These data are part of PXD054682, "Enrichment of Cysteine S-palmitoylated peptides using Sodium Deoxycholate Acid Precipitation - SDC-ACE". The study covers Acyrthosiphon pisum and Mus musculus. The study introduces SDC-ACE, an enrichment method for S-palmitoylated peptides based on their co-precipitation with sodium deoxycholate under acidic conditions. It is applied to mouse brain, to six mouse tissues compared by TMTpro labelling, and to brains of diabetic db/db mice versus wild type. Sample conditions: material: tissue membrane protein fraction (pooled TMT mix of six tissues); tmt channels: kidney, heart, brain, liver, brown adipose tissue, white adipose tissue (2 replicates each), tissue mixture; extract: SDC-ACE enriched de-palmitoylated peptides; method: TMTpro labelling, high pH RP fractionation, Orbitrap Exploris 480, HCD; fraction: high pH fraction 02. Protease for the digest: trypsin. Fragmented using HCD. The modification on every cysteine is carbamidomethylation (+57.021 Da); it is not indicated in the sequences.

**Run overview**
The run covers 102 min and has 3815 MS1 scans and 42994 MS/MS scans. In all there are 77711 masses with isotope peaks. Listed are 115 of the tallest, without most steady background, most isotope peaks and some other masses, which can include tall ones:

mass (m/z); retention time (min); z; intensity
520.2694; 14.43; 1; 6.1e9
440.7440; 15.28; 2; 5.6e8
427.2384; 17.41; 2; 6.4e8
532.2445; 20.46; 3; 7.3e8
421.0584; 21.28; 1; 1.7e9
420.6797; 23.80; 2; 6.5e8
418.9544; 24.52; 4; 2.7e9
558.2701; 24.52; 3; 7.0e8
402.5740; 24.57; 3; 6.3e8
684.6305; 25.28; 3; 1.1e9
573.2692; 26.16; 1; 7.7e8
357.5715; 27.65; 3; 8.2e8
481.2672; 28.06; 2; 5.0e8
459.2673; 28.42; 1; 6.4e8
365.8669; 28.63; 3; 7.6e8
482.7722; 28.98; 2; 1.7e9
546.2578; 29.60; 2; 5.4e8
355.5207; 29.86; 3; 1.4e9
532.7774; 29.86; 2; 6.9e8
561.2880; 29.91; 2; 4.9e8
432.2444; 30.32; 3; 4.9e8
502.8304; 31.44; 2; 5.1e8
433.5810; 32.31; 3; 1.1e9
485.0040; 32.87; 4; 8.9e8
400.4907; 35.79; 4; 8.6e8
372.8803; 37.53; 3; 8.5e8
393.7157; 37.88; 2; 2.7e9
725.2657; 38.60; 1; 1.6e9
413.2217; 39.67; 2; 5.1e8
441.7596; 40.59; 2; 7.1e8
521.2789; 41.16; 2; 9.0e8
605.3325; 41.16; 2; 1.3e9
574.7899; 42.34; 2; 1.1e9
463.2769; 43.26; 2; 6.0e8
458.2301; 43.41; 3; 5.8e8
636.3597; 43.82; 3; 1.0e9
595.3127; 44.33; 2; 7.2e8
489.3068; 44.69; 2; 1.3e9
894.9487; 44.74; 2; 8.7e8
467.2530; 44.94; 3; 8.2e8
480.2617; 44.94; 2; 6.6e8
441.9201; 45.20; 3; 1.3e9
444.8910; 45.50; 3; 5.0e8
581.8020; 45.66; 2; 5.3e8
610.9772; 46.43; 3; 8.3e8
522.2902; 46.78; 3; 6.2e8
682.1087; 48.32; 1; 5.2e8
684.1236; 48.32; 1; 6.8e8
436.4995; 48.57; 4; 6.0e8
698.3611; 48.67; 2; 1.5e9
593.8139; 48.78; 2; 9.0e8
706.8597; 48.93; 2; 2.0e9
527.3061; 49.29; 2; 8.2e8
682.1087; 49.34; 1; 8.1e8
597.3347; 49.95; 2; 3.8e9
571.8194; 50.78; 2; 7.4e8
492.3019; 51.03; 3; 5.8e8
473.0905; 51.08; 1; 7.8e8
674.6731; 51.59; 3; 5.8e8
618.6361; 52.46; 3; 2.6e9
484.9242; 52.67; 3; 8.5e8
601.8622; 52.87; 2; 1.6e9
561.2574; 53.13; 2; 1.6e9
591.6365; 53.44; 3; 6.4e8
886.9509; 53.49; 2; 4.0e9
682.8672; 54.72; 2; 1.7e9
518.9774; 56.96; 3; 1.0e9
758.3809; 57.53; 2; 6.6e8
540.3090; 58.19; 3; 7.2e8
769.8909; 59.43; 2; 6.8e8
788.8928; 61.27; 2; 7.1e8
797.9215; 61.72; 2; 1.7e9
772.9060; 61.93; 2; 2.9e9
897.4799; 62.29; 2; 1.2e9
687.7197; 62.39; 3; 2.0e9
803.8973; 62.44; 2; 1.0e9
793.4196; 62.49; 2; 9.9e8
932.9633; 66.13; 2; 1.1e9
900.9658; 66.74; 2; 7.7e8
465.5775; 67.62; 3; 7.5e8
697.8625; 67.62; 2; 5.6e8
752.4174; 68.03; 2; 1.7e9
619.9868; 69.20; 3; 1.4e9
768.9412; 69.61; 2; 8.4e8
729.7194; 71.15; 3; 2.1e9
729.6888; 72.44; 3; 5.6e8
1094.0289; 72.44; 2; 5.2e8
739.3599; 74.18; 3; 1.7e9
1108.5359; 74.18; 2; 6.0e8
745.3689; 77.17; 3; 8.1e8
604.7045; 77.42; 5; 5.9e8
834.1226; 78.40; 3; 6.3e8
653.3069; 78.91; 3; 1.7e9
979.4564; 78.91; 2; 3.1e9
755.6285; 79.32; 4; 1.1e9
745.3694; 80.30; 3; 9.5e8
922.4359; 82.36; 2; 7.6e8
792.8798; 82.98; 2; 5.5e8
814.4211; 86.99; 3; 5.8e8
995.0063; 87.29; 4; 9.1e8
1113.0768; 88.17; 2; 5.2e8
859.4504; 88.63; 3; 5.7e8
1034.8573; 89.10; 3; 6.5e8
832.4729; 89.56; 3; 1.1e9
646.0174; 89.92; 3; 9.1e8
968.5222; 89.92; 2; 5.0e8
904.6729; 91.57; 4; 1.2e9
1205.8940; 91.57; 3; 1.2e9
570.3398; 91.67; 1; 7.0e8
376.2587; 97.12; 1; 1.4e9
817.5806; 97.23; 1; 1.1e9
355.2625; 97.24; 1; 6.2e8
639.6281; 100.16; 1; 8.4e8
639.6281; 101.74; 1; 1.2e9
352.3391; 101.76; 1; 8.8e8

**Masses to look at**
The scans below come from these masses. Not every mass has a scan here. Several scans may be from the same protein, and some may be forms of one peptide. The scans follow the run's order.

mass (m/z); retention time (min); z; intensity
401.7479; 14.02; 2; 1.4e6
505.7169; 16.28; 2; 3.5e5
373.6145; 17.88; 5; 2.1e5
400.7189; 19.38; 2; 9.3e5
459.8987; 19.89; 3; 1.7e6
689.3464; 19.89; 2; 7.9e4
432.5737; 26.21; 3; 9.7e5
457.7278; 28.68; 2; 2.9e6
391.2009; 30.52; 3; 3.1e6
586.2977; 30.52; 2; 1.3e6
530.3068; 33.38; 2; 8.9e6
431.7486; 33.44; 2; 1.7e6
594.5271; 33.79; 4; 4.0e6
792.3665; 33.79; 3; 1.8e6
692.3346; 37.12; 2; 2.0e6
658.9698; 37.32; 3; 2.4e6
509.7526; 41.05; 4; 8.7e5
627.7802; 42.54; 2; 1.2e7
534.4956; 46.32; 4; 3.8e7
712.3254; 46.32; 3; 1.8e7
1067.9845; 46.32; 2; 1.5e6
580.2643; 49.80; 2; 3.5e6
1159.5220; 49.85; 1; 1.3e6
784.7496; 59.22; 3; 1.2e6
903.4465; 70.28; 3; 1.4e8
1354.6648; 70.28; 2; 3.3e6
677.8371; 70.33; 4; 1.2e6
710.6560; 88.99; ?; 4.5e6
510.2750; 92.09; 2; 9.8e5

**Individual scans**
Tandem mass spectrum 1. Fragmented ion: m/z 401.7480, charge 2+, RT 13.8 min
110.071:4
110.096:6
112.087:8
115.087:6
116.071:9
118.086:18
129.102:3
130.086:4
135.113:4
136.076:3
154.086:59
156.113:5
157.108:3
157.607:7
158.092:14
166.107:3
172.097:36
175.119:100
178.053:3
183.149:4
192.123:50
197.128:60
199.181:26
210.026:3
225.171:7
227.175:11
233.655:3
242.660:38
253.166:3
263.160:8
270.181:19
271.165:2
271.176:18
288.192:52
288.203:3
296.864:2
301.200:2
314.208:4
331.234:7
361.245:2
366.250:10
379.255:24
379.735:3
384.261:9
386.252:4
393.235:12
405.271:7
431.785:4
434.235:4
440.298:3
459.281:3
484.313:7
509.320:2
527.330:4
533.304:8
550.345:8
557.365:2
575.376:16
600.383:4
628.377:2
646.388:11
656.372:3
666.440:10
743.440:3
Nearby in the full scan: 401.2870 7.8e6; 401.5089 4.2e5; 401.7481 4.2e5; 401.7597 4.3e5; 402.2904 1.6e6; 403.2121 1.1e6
Rank 1: RLVASTR
Confidence: 98%
Protein: EPM2A-interacting protein 1 (Epm2aip1, Q8VEH5)
Peak annotations: 175.119 is y1; 434.235 is y4; 533.304 is y5; 646.388 is y6; 440.298 is b4; 527.330 is b5; 628.377 is b6; 157.108 is y1-H2O; 158.092 is y1-NH3; 253.166 is b2-NH3; 509.320 is b5-H2O; 600.383 is a6; 393.235 is parent-NH3++; 112.087 is imm(R-NH3)

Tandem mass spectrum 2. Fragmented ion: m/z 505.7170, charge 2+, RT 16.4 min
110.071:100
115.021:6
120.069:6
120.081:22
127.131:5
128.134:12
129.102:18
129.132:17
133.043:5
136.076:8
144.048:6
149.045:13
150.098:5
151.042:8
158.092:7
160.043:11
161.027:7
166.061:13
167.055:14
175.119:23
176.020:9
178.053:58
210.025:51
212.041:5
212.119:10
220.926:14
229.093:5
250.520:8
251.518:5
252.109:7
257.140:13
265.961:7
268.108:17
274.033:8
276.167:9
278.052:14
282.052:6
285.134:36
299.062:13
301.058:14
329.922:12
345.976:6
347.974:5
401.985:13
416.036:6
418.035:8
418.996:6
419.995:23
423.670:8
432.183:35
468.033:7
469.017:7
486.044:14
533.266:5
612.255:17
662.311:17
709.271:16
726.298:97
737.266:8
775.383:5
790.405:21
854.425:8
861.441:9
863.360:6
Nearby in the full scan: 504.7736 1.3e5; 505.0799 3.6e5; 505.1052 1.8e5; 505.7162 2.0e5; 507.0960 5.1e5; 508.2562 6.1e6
Rank 1: FHNNCYR
Confidence: 95%
Protein: Sodium- and chloride-dependent glycine transporter 1 (Slc6a9, P28571) (or a close relative)
Peak annotations: 175.119 is y1; 612.255 is y4; 726.298 is y5; 863.360 is y6; 432.183 is y6++; 285.134 is b2; 158.092 is y1-NH3; 709.271 is y5-NH3; 423.670 is y6-NH3++; 257.140 is a2; 110.071 is imm(H); 120.081 is imm(F); 133.043 is imm(C(cam)); 136.076 is imm(Y)

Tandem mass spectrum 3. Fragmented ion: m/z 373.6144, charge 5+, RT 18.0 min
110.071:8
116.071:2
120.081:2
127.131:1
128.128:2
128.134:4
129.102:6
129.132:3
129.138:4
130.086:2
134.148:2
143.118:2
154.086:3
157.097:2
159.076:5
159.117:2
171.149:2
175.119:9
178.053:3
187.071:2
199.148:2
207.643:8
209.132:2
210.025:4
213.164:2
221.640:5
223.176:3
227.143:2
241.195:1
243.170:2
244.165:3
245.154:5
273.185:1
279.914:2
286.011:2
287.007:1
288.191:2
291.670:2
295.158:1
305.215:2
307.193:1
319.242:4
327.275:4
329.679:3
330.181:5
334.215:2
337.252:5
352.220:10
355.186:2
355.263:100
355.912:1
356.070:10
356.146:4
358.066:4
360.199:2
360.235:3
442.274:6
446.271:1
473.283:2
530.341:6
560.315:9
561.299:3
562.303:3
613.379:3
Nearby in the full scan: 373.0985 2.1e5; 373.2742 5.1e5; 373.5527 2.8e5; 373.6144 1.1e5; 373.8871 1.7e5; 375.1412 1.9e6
Rank 1: unassigned

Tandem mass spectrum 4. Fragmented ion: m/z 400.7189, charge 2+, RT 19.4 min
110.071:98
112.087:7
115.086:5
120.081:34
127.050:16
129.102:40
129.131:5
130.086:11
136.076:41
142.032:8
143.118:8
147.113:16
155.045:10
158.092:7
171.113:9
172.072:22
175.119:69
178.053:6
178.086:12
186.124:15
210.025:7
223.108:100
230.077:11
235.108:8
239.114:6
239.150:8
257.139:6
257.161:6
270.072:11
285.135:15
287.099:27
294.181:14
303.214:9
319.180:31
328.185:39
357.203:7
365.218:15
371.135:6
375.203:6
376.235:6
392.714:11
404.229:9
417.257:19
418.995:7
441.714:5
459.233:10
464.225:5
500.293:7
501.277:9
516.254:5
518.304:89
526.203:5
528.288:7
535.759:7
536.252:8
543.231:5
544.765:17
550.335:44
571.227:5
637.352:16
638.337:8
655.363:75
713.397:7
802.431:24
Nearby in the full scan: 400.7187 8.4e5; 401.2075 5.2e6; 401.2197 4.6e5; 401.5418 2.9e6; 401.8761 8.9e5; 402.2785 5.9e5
Rank 1: SYGKAFK
Confidence: 95%
Protein: 2',3'-cyclic-nucleotide 3'-phosphodiesterase (Cnp, P16330)
Peak annotations: 147.113 is y1; 294.181 is y2; 365.218 is y3; 550.335 is y5; 713.397 is y6; 357.203 is y6++; 129.102 is y1-H2O; 130.086 is y1-NH3; 223.108 is a2; 257.161 is int GKA; 404.229 is int GKAF; 120.081 is imm(F); 136.076 is imm(Y)

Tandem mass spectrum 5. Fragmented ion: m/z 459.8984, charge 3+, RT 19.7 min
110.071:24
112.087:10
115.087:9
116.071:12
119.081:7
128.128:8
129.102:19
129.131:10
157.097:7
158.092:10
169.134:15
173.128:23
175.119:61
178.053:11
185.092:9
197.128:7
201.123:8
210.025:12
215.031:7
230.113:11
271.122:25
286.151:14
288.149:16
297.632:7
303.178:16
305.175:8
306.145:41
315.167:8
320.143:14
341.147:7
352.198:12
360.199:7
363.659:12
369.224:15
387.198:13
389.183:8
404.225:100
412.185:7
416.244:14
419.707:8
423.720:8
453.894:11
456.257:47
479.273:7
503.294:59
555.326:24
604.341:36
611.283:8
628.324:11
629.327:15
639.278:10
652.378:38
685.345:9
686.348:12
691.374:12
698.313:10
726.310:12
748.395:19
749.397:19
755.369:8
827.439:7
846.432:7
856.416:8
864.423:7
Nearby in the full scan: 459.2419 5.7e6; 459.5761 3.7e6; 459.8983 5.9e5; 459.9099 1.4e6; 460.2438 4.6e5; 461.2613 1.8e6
Rank 1: CQRGHSPVSPPR
Confidence: 99%
Protein: PGC-1 and ERR-induced regulator in muscle protein 1 (Perm1, Q149B8)
Peak annotations: 175.119 is y1; 369.224 is y3; 456.257 is y4; 555.326 is y5; 652.378 is y6; 639.278 is b5; 320.143 is b5++; 726.310 is b6; 363.659 is b6++; 412.185 is b7++; 158.092 is y1-NH3; 352.198 is y3-NH3; 611.283 is a5; 698.313 is a6; 453.894 is parent-H2O+++; 110.071 is imm(H); 112.087 is imm(R-NH3)
Probable second peptide in the scan: MRKPDGSTVTQR, 3+, precursor 459.24. Ions: 288.149 is b2; 303.178 is y2; 404.225 is y3; 416.244 is b3; 503.294 is y4; 604.341 is y5; 628.324 is b5; 685.345 is b6; 691.374 is y6; 748.395 is y7

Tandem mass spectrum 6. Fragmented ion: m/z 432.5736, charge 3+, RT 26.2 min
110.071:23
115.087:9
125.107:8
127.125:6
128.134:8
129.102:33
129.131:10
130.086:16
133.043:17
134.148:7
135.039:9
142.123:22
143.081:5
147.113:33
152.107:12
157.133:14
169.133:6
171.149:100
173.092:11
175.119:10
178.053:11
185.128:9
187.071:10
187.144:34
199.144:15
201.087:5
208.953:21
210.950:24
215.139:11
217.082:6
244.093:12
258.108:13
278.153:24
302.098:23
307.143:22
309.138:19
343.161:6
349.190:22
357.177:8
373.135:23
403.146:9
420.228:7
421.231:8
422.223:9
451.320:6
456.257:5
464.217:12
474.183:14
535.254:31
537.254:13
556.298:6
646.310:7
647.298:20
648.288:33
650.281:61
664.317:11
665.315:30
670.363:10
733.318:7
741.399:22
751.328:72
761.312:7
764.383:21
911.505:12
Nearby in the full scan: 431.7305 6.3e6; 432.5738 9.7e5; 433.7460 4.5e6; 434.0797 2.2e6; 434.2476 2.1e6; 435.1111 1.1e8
Rank 1: LAAEGLAHRTEK
Confidence: 90%
Protein: Protein FAM25A (Fam25a, Q8CF02)
Peak annotations: 147.113 is y1; 670.363 is y5; 741.399 is y6; 911.505 is y8; 456.257 is y8++; 556.298 is y10++; 185.128 is b2; 129.102 is y1-H2O; 130.086 is y1-NH3; 157.133 is a2; 110.071 is imm(H)

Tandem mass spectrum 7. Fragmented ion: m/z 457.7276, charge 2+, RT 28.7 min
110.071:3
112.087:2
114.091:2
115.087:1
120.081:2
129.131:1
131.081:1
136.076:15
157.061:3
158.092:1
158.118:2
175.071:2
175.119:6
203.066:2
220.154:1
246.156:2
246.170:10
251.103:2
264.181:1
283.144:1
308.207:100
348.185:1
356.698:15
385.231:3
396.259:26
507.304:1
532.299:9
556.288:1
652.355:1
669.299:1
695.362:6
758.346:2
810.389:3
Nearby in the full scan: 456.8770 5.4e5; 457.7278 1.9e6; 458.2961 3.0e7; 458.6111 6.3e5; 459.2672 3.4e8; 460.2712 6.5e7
Rank 1: SDYFRAR
Confidence: 90%
Protein: Kelch repeat and BTB domain-containing protein 11 (Kbtbd11, Q8BNW9)
Peak annotations: 175.119 is y1; 246.156 is y2; 356.698 is y5++; 203.066 is b2; 669.299 is b5; 158.092 is y1-NH3; 385.231 is y3-NH3; 532.299 is y4-NH3; 695.362 is y5-NH3; 348.185 is y5-NH3++; 810.389 is y6-NH3; 175.071 is a2; 112.087 is imm(R-NH3); 120.081 is imm(F); 136.076 is imm(Y)

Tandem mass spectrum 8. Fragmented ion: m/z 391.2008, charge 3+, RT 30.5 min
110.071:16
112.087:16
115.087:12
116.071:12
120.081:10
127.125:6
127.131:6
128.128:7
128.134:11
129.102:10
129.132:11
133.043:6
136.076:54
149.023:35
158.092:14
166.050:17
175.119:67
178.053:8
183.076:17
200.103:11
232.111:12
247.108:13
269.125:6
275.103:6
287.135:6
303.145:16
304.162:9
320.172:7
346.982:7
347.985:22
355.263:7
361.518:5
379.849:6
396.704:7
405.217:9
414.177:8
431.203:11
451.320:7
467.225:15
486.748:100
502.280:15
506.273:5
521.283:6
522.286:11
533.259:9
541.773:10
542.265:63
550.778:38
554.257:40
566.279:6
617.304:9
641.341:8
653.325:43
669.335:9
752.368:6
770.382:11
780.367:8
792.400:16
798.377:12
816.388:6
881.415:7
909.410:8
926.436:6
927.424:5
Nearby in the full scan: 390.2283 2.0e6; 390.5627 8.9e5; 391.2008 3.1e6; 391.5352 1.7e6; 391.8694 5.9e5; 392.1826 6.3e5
Rank 1: AQYRVSYER
Confidence: 99%
Protein: Neuroblastoma amplified sequence (Nbas, E9Q411)
Peak annotations: 175.119 is y1; 304.162 is y2; 467.225 is y3; 554.257 is y4; 653.325 is y5; 405.217 is y6++; 486.748 is y7++; 550.778 is y8++; 200.103 is b2; 158.092 is y1-NH3; 287.135 is y2-NH3; 792.400 is y6-NH3; 396.704 is y6-NH3++; 541.773 is y8-H2O++; 542.265 is y8-NH3++; 183.076 is b2-NH3; 320.172 is int YR; 506.273 is int YRVS; 112.087 is imm(R-NH3); 136.076 is imm(Y)

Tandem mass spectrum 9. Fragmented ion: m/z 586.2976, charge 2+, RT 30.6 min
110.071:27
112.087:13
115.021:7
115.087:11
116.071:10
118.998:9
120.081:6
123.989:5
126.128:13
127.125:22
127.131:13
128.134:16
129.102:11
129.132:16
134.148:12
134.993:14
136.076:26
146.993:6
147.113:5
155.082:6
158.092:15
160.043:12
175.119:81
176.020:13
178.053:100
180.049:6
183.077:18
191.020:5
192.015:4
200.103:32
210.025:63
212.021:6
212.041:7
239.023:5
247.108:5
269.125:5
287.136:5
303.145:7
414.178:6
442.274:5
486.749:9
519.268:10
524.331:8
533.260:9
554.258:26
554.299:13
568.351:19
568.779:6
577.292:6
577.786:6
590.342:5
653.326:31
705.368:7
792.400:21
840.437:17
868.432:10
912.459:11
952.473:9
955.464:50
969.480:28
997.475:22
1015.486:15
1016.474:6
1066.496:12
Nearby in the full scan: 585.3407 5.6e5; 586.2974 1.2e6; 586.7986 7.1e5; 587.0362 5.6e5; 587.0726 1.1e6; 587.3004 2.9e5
The same neutral mass as scan 8, in a different charge state and at about the same time. The peaks in common include that scan's b2, y1, y4, y5 and y7++.
Rank 1: AQYRVSYER
Confidence: 99%
Protein: Neuroblastoma amplified sequence (Nbas, E9Q411)
Peak annotations: 175.119 is y1; 554.258 is y4; 653.326 is y5; 486.749 is y7++; 200.103 is b2; 519.268 is b4; 705.368 is b6; 868.432 is b7; 997.475 is b8; 158.092 is y1-NH3; 287.136 is y2-NH3; 792.400 is y6-NH3; 955.464 is y7-NH3; 183.077 is b2-NH3; 840.437 is a7; 969.480 is a8; 577.292 is parent-H2O++; 577.786 is parent-NH3++; 112.087 is imm(R-NH3); 136.076 is imm(Y)

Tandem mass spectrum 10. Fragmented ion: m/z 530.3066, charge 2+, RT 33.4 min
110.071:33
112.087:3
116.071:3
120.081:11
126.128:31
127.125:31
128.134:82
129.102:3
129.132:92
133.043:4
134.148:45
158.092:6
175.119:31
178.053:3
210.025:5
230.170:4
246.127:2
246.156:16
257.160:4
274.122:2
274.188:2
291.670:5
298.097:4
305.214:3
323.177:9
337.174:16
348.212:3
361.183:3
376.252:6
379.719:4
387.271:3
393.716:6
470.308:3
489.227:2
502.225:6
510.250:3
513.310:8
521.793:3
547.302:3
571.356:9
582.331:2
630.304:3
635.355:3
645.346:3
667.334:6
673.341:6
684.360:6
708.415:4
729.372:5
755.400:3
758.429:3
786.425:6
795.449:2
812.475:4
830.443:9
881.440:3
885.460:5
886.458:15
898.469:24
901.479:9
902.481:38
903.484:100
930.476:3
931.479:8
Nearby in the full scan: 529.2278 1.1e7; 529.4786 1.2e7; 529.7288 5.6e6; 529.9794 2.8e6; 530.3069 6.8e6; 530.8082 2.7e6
Rank 1: unknown

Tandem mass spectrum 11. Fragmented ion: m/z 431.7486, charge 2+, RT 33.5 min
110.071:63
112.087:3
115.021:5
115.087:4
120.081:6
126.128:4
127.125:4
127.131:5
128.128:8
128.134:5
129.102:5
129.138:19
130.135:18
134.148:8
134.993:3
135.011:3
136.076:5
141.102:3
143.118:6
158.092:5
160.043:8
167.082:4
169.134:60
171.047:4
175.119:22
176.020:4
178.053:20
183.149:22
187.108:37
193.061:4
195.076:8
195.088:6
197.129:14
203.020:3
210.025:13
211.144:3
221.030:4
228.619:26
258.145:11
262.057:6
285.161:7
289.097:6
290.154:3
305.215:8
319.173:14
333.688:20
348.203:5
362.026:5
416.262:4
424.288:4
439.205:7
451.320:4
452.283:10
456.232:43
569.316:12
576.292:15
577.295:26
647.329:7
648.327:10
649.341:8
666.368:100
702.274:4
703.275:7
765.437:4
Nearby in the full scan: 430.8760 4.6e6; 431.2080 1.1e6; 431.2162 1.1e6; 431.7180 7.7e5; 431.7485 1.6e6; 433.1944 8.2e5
Rank 1: PVPIHGSR
Confidence: 99%
Protein: 2',3'-cyclic-nucleotide 3'-phosphodiesterase (Cnp, P16330)
Peak annotations: 175.119 is y1; 319.173 is y3; 456.232 is y4; 228.619 is y4++; 569.316 is y5; 285.161 is y5++; 666.368 is y6; 333.688 is y6++; 765.437 is y7; 197.129 is b2; 158.092 is y1-NH3; 439.205 is y4-NH3; 649.341 is y6-NH3; 169.134 is a2; 183.149 is int PI-CO; 195.088 is int HG; 211.144 is int PI; 348.203 is int PIH; 110.071 is imm(H); 112.087 is imm(R-NH3)

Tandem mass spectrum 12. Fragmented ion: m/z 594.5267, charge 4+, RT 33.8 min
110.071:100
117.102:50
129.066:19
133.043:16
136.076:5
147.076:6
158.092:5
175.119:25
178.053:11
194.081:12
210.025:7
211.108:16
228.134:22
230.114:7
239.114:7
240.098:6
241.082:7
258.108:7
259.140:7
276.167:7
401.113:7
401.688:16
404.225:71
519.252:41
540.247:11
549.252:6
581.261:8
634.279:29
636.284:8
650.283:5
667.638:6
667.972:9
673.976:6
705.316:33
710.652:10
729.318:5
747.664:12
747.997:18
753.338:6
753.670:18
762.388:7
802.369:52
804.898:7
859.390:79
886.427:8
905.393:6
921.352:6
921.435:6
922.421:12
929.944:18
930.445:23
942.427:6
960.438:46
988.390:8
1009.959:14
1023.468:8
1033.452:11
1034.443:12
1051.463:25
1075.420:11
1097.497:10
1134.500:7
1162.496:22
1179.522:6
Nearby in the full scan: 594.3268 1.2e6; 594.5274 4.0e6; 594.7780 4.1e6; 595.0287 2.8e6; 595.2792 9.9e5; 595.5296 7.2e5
Rank 1: VQECSYNRLQHTGPADDGATR
Confidence: 99%
Protein: Plakophilin-4 (Pkp4, Q68FH0)
Peak annotations: 175.119 is y1; 276.167 is y2; 404.225 is y4; 519.252 is y5; 634.279 is y6; 705.316 is y7; 802.369 is y8; 401.688 is y8++; 859.390 is y9; 960.438 is y10; 1097.497 is y11; 549.252 is y11++; 804.898 is y15++; 886.427 is y16++; 929.944 is y17++; 1009.959 is y18++; 228.134 is b2; 158.092 is y1-NH3; 259.140 is y2-NH3; 942.427 is y10-H2O; 540.247 is y11-H2O++; 921.435 is y17-NH3++; 211.108 is b2-NH3; 129.066 is int GA; 230.114 is int GAT; 239.114 is int HT; 240.098 is int QE-H2O; 258.108 is int QE; 110.071 is imm(H); 133.043 is imm(C(cam)); 136.076 is imm(Y); 930.445 is y17++ 13C

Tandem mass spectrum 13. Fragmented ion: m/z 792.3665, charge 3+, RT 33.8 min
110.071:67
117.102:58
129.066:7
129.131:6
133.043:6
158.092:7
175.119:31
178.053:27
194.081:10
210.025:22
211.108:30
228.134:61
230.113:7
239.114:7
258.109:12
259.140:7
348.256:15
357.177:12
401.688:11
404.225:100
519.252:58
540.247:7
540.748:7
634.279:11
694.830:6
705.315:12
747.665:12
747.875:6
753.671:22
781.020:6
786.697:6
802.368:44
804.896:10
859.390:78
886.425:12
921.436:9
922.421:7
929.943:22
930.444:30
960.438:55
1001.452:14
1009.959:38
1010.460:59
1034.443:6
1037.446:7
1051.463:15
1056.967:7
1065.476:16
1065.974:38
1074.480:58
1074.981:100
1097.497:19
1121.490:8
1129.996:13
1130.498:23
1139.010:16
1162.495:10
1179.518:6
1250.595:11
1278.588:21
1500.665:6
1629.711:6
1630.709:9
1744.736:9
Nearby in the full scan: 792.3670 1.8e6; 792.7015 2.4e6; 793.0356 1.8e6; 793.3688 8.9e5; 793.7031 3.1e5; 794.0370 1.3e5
Same neutral mass as scan 12, at another charge and at about the same time. Recurring here: scan 12's y8++, y9, y10, y11, y15++, y16++, y17++ and y18++.
Rank 1: VQECSYNRLQHTGPADDGATR
Confidence: 99%
Protein: Plakophilin-4 (Pkp4, Q68FH0)
Peak annotations: 175.119 is y1; 404.225 is y4; 519.252 is y5; 634.279 is y6; 705.315 is y7; 802.368 is y8; 401.688 is y8++; 859.390 is y9; 960.438 is y10; 1097.497 is y11; 747.875 is y14++; 804.896 is y15++; 886.425 is y16++; 929.943 is y17++; 1009.959 is y18++; 1074.480 is y19++; 228.134 is b2; 357.177 is b3; 1037.446 is b8; 1278.588 is b10; 158.092 is y1-NH3; 259.140 is y2-NH3; 540.247 is y11-H2O++; 921.436 is y17-NH3++; 1001.452 is y18-NH3++; 1065.476 is y19-H2O++; 1065.974 is y19-NH3++; 1129.996 is y20-NH3++; 211.108 is b2-NH3; 1250.595 is a10; 129.066 is int GA; 230.113 is int GAT; 239.114 is int HT; 258.109 is int QE; 110.071 is imm(H); 133.043 is imm(C(cam)); 540.748 is y11-H2O++ 13C; 930.444 is y17++ 13C; 1010.460 is y18++ 13C; 1074.981 is y19++ 13C; 1130.498 is y20-NH3++ 13C

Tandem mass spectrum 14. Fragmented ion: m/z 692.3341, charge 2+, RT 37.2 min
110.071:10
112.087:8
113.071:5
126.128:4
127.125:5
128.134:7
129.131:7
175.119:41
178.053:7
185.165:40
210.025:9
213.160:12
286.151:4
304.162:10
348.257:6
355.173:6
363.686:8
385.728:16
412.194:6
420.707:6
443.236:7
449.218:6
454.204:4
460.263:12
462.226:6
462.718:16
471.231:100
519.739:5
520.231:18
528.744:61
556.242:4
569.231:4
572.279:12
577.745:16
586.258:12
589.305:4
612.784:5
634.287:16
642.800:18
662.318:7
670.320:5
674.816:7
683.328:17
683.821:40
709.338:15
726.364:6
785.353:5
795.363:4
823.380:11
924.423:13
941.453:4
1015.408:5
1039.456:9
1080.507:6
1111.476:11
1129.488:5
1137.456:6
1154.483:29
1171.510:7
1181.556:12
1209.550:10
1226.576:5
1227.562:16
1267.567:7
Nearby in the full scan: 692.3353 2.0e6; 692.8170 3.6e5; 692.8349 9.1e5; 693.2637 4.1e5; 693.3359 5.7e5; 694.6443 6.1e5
Rank 1: VLDDTNHERER
Confidence: 99%
Protein: 2',3'-cyclic-nucleotide 3'-phosphodiesterase (Cnp, P16330)
Peak annotations: 175.119 is y1; 304.162 is y2; 460.263 is y3; 589.305 is y4; 726.364 is y5; 363.686 is y5++; 420.707 is y6++; 941.453 is y7; 471.231 is y7++; 528.744 is y8++; 1171.510 is y9; 586.258 is y9++; 642.800 is y10++; 213.160 is b2; 795.363 is b7; 1080.507 is b9; 1209.550 is b10; 286.151 is y2-H2O; 443.236 is y3-NH3; 572.279 is y4-NH3; 709.338 is y5-NH3; 355.173 is y5-NH3++; 823.380 is y6-NH3; 412.194 is y6-NH3++; 462.226 is y7-H2O++; 462.718 is y7-NH3++; 1039.456 is y8-NH3; 519.739 is y8-H2O++; 520.231 is y8-NH3++; 1154.483 is y9-NH3; 577.745 is y9-NH3++; 1267.567 is y10-NH3; 634.287 is y10-NH3++; 185.165 is a2; 1181.556 is a10; 683.328 is parent-H2O++; 683.821 is parent-NH3++; 110.071 is imm(H); 112.087 is imm(R-NH3)

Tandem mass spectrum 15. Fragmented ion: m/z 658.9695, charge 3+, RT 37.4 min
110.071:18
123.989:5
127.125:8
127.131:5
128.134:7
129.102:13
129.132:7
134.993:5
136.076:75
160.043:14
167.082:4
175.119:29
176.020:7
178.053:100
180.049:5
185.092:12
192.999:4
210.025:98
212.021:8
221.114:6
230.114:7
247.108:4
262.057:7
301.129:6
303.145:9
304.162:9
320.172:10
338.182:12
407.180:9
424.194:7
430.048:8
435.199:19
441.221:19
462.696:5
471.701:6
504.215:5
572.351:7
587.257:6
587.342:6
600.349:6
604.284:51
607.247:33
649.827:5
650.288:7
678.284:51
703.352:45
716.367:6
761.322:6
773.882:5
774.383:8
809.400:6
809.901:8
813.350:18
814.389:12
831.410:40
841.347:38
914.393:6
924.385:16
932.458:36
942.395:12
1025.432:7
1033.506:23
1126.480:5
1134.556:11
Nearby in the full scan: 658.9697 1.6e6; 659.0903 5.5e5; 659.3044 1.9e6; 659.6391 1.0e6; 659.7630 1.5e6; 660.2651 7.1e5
Rank 1: YRN[Deamidated]GDAYTTTQVYHER
Confidence: 98%
Protein: Transmembrane protein 151A (Tmem151a, Q6GQT5) (or a close relative)
Peak annotations: 175.119 is y1; 304.162 is y2; 441.221 is y3; 221.114 is y3++; 604.284 is y4; 703.352 is y5; 831.410 is y6; 932.458 is y7; 1033.506 is y8; 1134.556 is y9; 320.172 is b2; 435.199 is b3; 607.247 is b5; 678.284 is b6; 841.347 is b7; 942.395 is b8; 471.701 is b8++; 424.194 is y3-NH3; 587.257 is y4-NH3; 814.389 is y6-NH3; 303.145 is b2-NH3; 924.385 is b8-H2O; 462.696 is b8-H2O++; 1025.432 is b9-H2O; 1126.480 is b10-H2O; 650.288 is a6; 813.350 is a7; 230.114 is int TQ; 301.129 is int YH; 110.071 is imm(H); 136.076 is imm(Y)

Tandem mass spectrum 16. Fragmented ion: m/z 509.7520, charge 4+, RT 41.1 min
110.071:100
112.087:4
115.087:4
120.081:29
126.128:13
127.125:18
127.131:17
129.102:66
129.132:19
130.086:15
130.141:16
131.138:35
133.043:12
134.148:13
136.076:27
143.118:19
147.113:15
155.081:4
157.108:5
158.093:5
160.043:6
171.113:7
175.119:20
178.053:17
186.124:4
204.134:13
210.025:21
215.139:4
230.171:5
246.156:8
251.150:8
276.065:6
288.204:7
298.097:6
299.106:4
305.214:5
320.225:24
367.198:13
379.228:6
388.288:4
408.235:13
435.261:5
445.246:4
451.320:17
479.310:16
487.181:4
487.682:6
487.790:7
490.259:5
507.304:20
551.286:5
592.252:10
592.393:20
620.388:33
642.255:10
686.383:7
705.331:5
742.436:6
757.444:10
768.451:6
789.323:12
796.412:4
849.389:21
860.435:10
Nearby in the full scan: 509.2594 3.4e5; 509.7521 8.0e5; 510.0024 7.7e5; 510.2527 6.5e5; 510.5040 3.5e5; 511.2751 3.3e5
Rank 1: RPPGVLHCTTKFCDYGK
Confidence: 99%
Protein: 2',3'-cyclic-nucleotide 3'-phosphodiesterase (Cnp, P16330)
Peak annotations: 147.113 is y1; 204.134 is y2; 367.198 is y3; 642.255 is y5; 789.323 is y6; 408.235 is b4; 507.304 is b5; 620.388 is b6; 757.444 is b7; 379.228 is b7++; 129.102 is y1-H2O; 130.086 is y1-NH3; 186.124 is y2-H2O; 551.286 is b10-H2O++; 479.310 is a5; 592.393 is a6; 110.071 is imm(H); 112.087 is imm(R-NH3); 120.081 is imm(F); 133.043 is imm(C(cam)); 136.076 is imm(Y)

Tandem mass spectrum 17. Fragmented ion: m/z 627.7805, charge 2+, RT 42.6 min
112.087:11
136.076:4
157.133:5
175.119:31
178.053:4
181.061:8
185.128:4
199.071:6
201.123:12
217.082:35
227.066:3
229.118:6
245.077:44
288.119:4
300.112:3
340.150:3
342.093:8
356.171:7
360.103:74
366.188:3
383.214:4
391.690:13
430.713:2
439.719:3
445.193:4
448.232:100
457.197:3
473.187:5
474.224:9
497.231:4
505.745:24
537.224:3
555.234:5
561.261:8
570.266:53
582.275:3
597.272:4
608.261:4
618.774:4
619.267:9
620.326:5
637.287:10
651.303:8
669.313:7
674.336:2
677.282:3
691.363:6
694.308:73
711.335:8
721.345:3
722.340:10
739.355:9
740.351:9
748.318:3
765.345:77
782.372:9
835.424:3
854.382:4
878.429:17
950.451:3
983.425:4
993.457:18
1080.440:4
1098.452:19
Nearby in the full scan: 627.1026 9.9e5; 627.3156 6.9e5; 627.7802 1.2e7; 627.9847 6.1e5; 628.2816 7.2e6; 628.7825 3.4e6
Rank 1: DEDLAGYCRR
Confidence: 99%
Protein: 2',3'-cyclic-nucleotide 3'-phosphodiesterase (Cnp, P16330)
Peak annotations: 175.119 is y1; 711.335 is y5; 356.171 is y5++; 782.372 is y6; 391.690 is y6++; 448.232 is y7++; 505.745 is y8++; 570.266 is y9++; 245.077 is b2; 360.103 is b3; 473.187 is b4; 1080.440 is b9; 474.224 is y3-NH3; 637.287 is y4-NH3; 694.308 is y5-NH3; 765.345 is y6-NH3; 878.429 is y7-NH3; 439.719 is y7-NH3++; 993.457 is y8-NH3; 497.231 is y8-NH3++; 561.261 is y9-H2O++; 227.066 is b2-H2O; 342.093 is b3-H2O; 217.082 is a2; 445.193 is a4; 618.774 is parent-H2O++; 619.267 is parent-NH3++; 157.133 is int LA-CO; 185.128 is int LA; 201.123 is int DL-CO; 229.118 is int DL; 537.224 is int GYCR; 112.087 is imm(R-NH3); 136.076 is imm(Y)

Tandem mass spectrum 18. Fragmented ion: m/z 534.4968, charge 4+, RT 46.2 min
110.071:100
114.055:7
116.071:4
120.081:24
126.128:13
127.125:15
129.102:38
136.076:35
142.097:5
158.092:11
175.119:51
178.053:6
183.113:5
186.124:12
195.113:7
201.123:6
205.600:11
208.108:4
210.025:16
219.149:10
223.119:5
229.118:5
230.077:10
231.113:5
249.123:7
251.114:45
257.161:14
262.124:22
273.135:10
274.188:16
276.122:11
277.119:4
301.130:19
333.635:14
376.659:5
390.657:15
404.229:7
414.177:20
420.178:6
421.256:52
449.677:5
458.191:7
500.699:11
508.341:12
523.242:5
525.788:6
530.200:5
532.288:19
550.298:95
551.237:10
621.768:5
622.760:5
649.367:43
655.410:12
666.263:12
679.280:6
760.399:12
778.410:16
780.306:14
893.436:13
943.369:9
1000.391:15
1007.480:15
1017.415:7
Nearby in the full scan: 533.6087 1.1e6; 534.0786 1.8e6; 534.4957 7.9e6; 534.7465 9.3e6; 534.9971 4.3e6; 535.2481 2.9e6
Rank 1: [Acetyl]-AHYHDNYGKNDEVEFVR
Confidence: 99%
Protein: Uricase (Uox, P25688)
Peak annotations: 175.119 is y1; 274.188 is y2; 421.256 is y3; 550.298 is y4; 649.367 is y5; 778.410 is y6; 893.436 is y7; 1007.480 is y8; 114.055 is b1; 251.114 is b2; 414.177 is b3; 551.237 is b4; 276.122 is b4++; 666.263 is b5; 333.635 is b5++; 780.306 is b6; 390.657 is b6++; 943.369 is b7; 1000.391 is b8; 500.699 is b8++; 621.768 is b10++; 679.280 is b11++; 158.092 is y1-NH3; 257.161 is y2-NH3; 404.229 is y3-NH3; 532.288 is y4-H2O; 760.399 is y6-H2O; 223.119 is a2; 523.242 is a4; 186.124 is int GK; 201.123 is int EV-CO; 229.118 is int EV; 230.077 is int DN; 249.123 is int EF-CO; 273.135 is int HY-CO; 277.119 is int EF; 301.130 is int HY; 458.191 is int NDEV; 530.200 is int YHDN; 110.071 is imm(H); 120.081 is imm(F); 136.076 is imm(Y)

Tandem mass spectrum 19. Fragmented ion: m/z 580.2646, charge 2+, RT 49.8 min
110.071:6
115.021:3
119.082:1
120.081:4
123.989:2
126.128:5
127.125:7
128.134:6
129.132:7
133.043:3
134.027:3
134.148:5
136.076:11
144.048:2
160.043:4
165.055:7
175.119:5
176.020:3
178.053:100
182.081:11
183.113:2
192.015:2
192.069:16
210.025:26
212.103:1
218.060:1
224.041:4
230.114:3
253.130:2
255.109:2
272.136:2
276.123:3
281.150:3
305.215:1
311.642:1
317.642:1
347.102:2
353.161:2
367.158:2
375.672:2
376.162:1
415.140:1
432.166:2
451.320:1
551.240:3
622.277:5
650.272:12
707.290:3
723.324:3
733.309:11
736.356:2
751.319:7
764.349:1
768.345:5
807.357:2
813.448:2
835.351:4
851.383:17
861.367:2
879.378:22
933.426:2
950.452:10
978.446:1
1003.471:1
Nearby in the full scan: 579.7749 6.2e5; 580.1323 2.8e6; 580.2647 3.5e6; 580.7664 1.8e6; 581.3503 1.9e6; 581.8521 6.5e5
Rank 1: DRCFATQVY
Confidence: 99%
Protein: Uricase (Uox, P25688)
Peak annotations: 182.081 is y1; 281.150 is y2; 272.136 is b2; 432.166 is b3; 650.272 is b5; 751.319 is b6; 376.162 is b6++; 879.378 is b7; 978.446 is b8; 255.109 is b2-NH3; 415.140 is b3-NH3; 733.309 is b6-H2O; 367.158 is b6-H2O++; 861.367 is b7-H2O; 622.277 is a5; 723.324 is a6; 851.383 is a7; 950.452 is a8; 120.081 is imm(F); 133.043 is imm(C(cam)); 136.076 is imm(Y)

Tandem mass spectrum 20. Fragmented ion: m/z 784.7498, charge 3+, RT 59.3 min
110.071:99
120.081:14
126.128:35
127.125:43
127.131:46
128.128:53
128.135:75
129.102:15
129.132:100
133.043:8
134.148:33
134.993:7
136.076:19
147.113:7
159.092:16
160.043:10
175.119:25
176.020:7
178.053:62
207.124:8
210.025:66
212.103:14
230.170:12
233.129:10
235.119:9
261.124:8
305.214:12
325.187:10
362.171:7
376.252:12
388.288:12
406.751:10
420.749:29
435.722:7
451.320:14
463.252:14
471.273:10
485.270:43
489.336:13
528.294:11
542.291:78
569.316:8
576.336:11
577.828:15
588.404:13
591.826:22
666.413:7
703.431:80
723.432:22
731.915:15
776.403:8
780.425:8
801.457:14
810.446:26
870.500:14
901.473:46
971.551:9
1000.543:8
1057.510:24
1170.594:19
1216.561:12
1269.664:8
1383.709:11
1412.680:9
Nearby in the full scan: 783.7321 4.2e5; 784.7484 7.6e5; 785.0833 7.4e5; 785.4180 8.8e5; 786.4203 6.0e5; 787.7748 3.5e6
Rank 1: no confident match

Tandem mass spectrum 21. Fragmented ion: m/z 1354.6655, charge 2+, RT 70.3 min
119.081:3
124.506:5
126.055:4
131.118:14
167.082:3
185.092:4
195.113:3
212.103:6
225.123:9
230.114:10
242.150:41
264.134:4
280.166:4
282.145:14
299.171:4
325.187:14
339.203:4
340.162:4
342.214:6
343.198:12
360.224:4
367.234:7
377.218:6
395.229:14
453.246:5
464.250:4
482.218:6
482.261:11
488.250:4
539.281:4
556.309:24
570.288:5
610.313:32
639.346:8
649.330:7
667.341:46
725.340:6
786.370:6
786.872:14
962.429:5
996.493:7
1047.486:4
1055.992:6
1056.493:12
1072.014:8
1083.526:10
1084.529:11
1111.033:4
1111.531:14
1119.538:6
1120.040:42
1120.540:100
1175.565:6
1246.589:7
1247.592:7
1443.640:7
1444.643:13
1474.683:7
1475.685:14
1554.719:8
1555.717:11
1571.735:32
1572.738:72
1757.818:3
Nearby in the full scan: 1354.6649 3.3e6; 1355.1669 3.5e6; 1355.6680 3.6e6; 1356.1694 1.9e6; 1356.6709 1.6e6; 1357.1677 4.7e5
Rank 1: LQTQPPSLSGQPPMYSGTLDCFRK
Confidence: 90%
Protein: Mitochondrial carnitine/acylcarnitine carrier protein (Slc25a20, Q9Z2Z6)
Peak annotations: 610.313 is y4; 725.340 is y5; 996.493 is y8; 1083.526 is y9; 1246.589 is y10; 1474.683 is y12; 1571.735 is y13; 786.370 is y13++; 1119.538 is y20++; 242.150 is b2; 343.198 is b3; 1554.719 is y13-NH3; 1111.033 is y20-NH3++; 225.123 is b2-NH3; 325.187 is b3-H2O; 453.246 is b4-H2O; 264.134 is int PPS-H2O; 282.145 is int PPS; 395.229 is int PPSL; 482.261 is int PPSLS; 539.281 is int PPSLSG; 570.288 is int PSLSGQ; 1084.529 is y9 13C; 1247.592 is y10 13C; 1555.717 is y13-NH3 13C

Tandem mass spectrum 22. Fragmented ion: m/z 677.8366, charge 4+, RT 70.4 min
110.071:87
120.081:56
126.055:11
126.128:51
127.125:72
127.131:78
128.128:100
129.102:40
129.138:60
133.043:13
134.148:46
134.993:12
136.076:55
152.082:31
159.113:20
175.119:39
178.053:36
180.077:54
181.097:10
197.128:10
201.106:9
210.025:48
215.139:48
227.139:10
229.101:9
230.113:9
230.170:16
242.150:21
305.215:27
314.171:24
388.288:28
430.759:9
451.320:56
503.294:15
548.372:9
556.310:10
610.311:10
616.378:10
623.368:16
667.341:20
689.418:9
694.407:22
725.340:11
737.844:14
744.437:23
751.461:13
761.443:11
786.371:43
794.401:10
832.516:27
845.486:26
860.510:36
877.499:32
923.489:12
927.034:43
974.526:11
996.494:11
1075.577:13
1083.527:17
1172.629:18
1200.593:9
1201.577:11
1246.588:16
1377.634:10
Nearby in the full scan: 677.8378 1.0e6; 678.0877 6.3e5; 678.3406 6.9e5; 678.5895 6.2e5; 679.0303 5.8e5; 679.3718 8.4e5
Same neutral mass as scan 21, in a different charge state and at about the same time. The peaks in common include scan 21's b2, y4, y5, y8, y9, y10 and y13++.
Rank 1: LQTQPPSLSGQPPMYSGTLDCFRK
Confidence: 90%
Protein: Mitochondrial carnitine/acylcarnitine carrier protein (Slc25a20, Q9Z2Z6)
Peak annotations: 610.311 is y4; 725.340 is y5; 996.494 is y8; 1083.527 is y9; 1246.588 is y10; 1377.634 is y11; 737.844 is y12++; 786.371 is y13++; 242.150 is b2; 129.102 is y1-H2O; 120.081 is imm(F); 133.043 is imm(C(cam)); 136.076 is imm(Y)

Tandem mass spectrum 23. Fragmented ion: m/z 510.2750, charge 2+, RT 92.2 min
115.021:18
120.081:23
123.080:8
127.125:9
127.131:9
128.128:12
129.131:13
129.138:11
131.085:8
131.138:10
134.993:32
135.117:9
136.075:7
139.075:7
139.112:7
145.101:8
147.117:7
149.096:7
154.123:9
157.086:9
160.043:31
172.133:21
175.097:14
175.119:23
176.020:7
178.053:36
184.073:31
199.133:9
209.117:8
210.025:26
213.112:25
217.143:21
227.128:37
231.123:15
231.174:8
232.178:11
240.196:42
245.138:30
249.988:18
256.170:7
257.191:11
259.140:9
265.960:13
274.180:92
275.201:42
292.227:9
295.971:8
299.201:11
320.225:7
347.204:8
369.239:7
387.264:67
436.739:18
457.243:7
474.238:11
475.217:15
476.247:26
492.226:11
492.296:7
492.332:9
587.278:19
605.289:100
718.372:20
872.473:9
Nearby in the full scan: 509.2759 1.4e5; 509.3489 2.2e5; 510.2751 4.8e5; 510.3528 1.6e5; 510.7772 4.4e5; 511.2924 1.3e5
Rank 1: no reliable match

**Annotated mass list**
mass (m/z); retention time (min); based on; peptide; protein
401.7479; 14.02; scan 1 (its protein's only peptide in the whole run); RLVASTR; Epm2aip1 (rests on one peptide)
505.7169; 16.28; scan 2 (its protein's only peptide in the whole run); FHNNCYR; Slc6a9 (or a close relative) (rests on one peptide)
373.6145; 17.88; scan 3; not assigned; -
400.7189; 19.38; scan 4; SYGKAFK; Cnp
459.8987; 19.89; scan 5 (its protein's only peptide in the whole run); CQRGHSPVSPPR; Perm1 (rests on one peptide)
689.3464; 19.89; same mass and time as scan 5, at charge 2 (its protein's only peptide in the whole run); CQRGHSPVSPPR; Perm1 (rests on one peptide)
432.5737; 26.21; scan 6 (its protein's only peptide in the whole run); LAAEGLAHRTEK; Fam25a (rests on one peptide)
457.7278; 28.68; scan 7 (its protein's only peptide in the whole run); SDYFRAR; Kbtbd11 (rests on one peptide)
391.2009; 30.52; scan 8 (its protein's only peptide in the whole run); AQYRVSYER; Nbas (rests on one peptide)
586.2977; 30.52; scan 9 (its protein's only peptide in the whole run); AQYRVSYER; Nbas (rests on one peptide)
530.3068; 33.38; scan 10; not assigned; -
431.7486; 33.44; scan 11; PVPIHGSR; Cnp
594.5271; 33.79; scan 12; VQECSYNRLQHTGPADDGATR; Pkp4
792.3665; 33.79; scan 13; VQECSYNRLQHTGPADDGATR; Pkp4
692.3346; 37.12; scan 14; VLDDTNHERER; Cnp
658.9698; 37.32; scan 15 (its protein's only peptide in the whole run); YRN[Deamidated]GDAYTTTQVYHER; Tmem151a (or a close relative) (rests on one peptide)
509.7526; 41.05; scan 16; RPPGVLHCTTKFCDYGK; Cnp
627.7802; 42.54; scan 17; DEDLAGYCRR; Cnp
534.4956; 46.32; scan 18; [Acetyl]-AHYHDNYGKNDEVEFVR; Uox
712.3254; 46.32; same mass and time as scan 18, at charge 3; [Acetyl]-AHYHDNYGKNDEVEFVR; Uox
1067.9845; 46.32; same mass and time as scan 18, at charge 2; [Acetyl]-AHYHDNYGKNDEVEFVR; Uox
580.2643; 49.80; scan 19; DRCFATQVY; Uox
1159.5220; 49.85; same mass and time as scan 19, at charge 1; DRCFATQVY; Uox
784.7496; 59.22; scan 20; not assigned; -
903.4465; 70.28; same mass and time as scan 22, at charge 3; LQTQPPSLSGQPPMYSGTLDCFRK; Slc25a20
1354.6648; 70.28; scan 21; LQTQPPSLSGQPPMYSGTLDCFRK; Slc25a20
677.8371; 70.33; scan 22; LQTQPPSLSGQPPMYSGTLDCFRK; Slc25a20
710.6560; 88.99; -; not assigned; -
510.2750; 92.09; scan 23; not assigned; -

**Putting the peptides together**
- Scans 4, 11, 14, 16 and 17: 5 peptides of 2',3'-cyclic-nucleotide 3'-phosphodiesterase (Cnp, P16330). These scans cover residues 104-113, 119-129, 244-260, 276-282 and 402-409 of its 420 residues.
- Scans 18 and 19: 2 peptides of Uricase (Uox, P25688). These scans cover residues 2-18 and 186-194 of its 303 residues.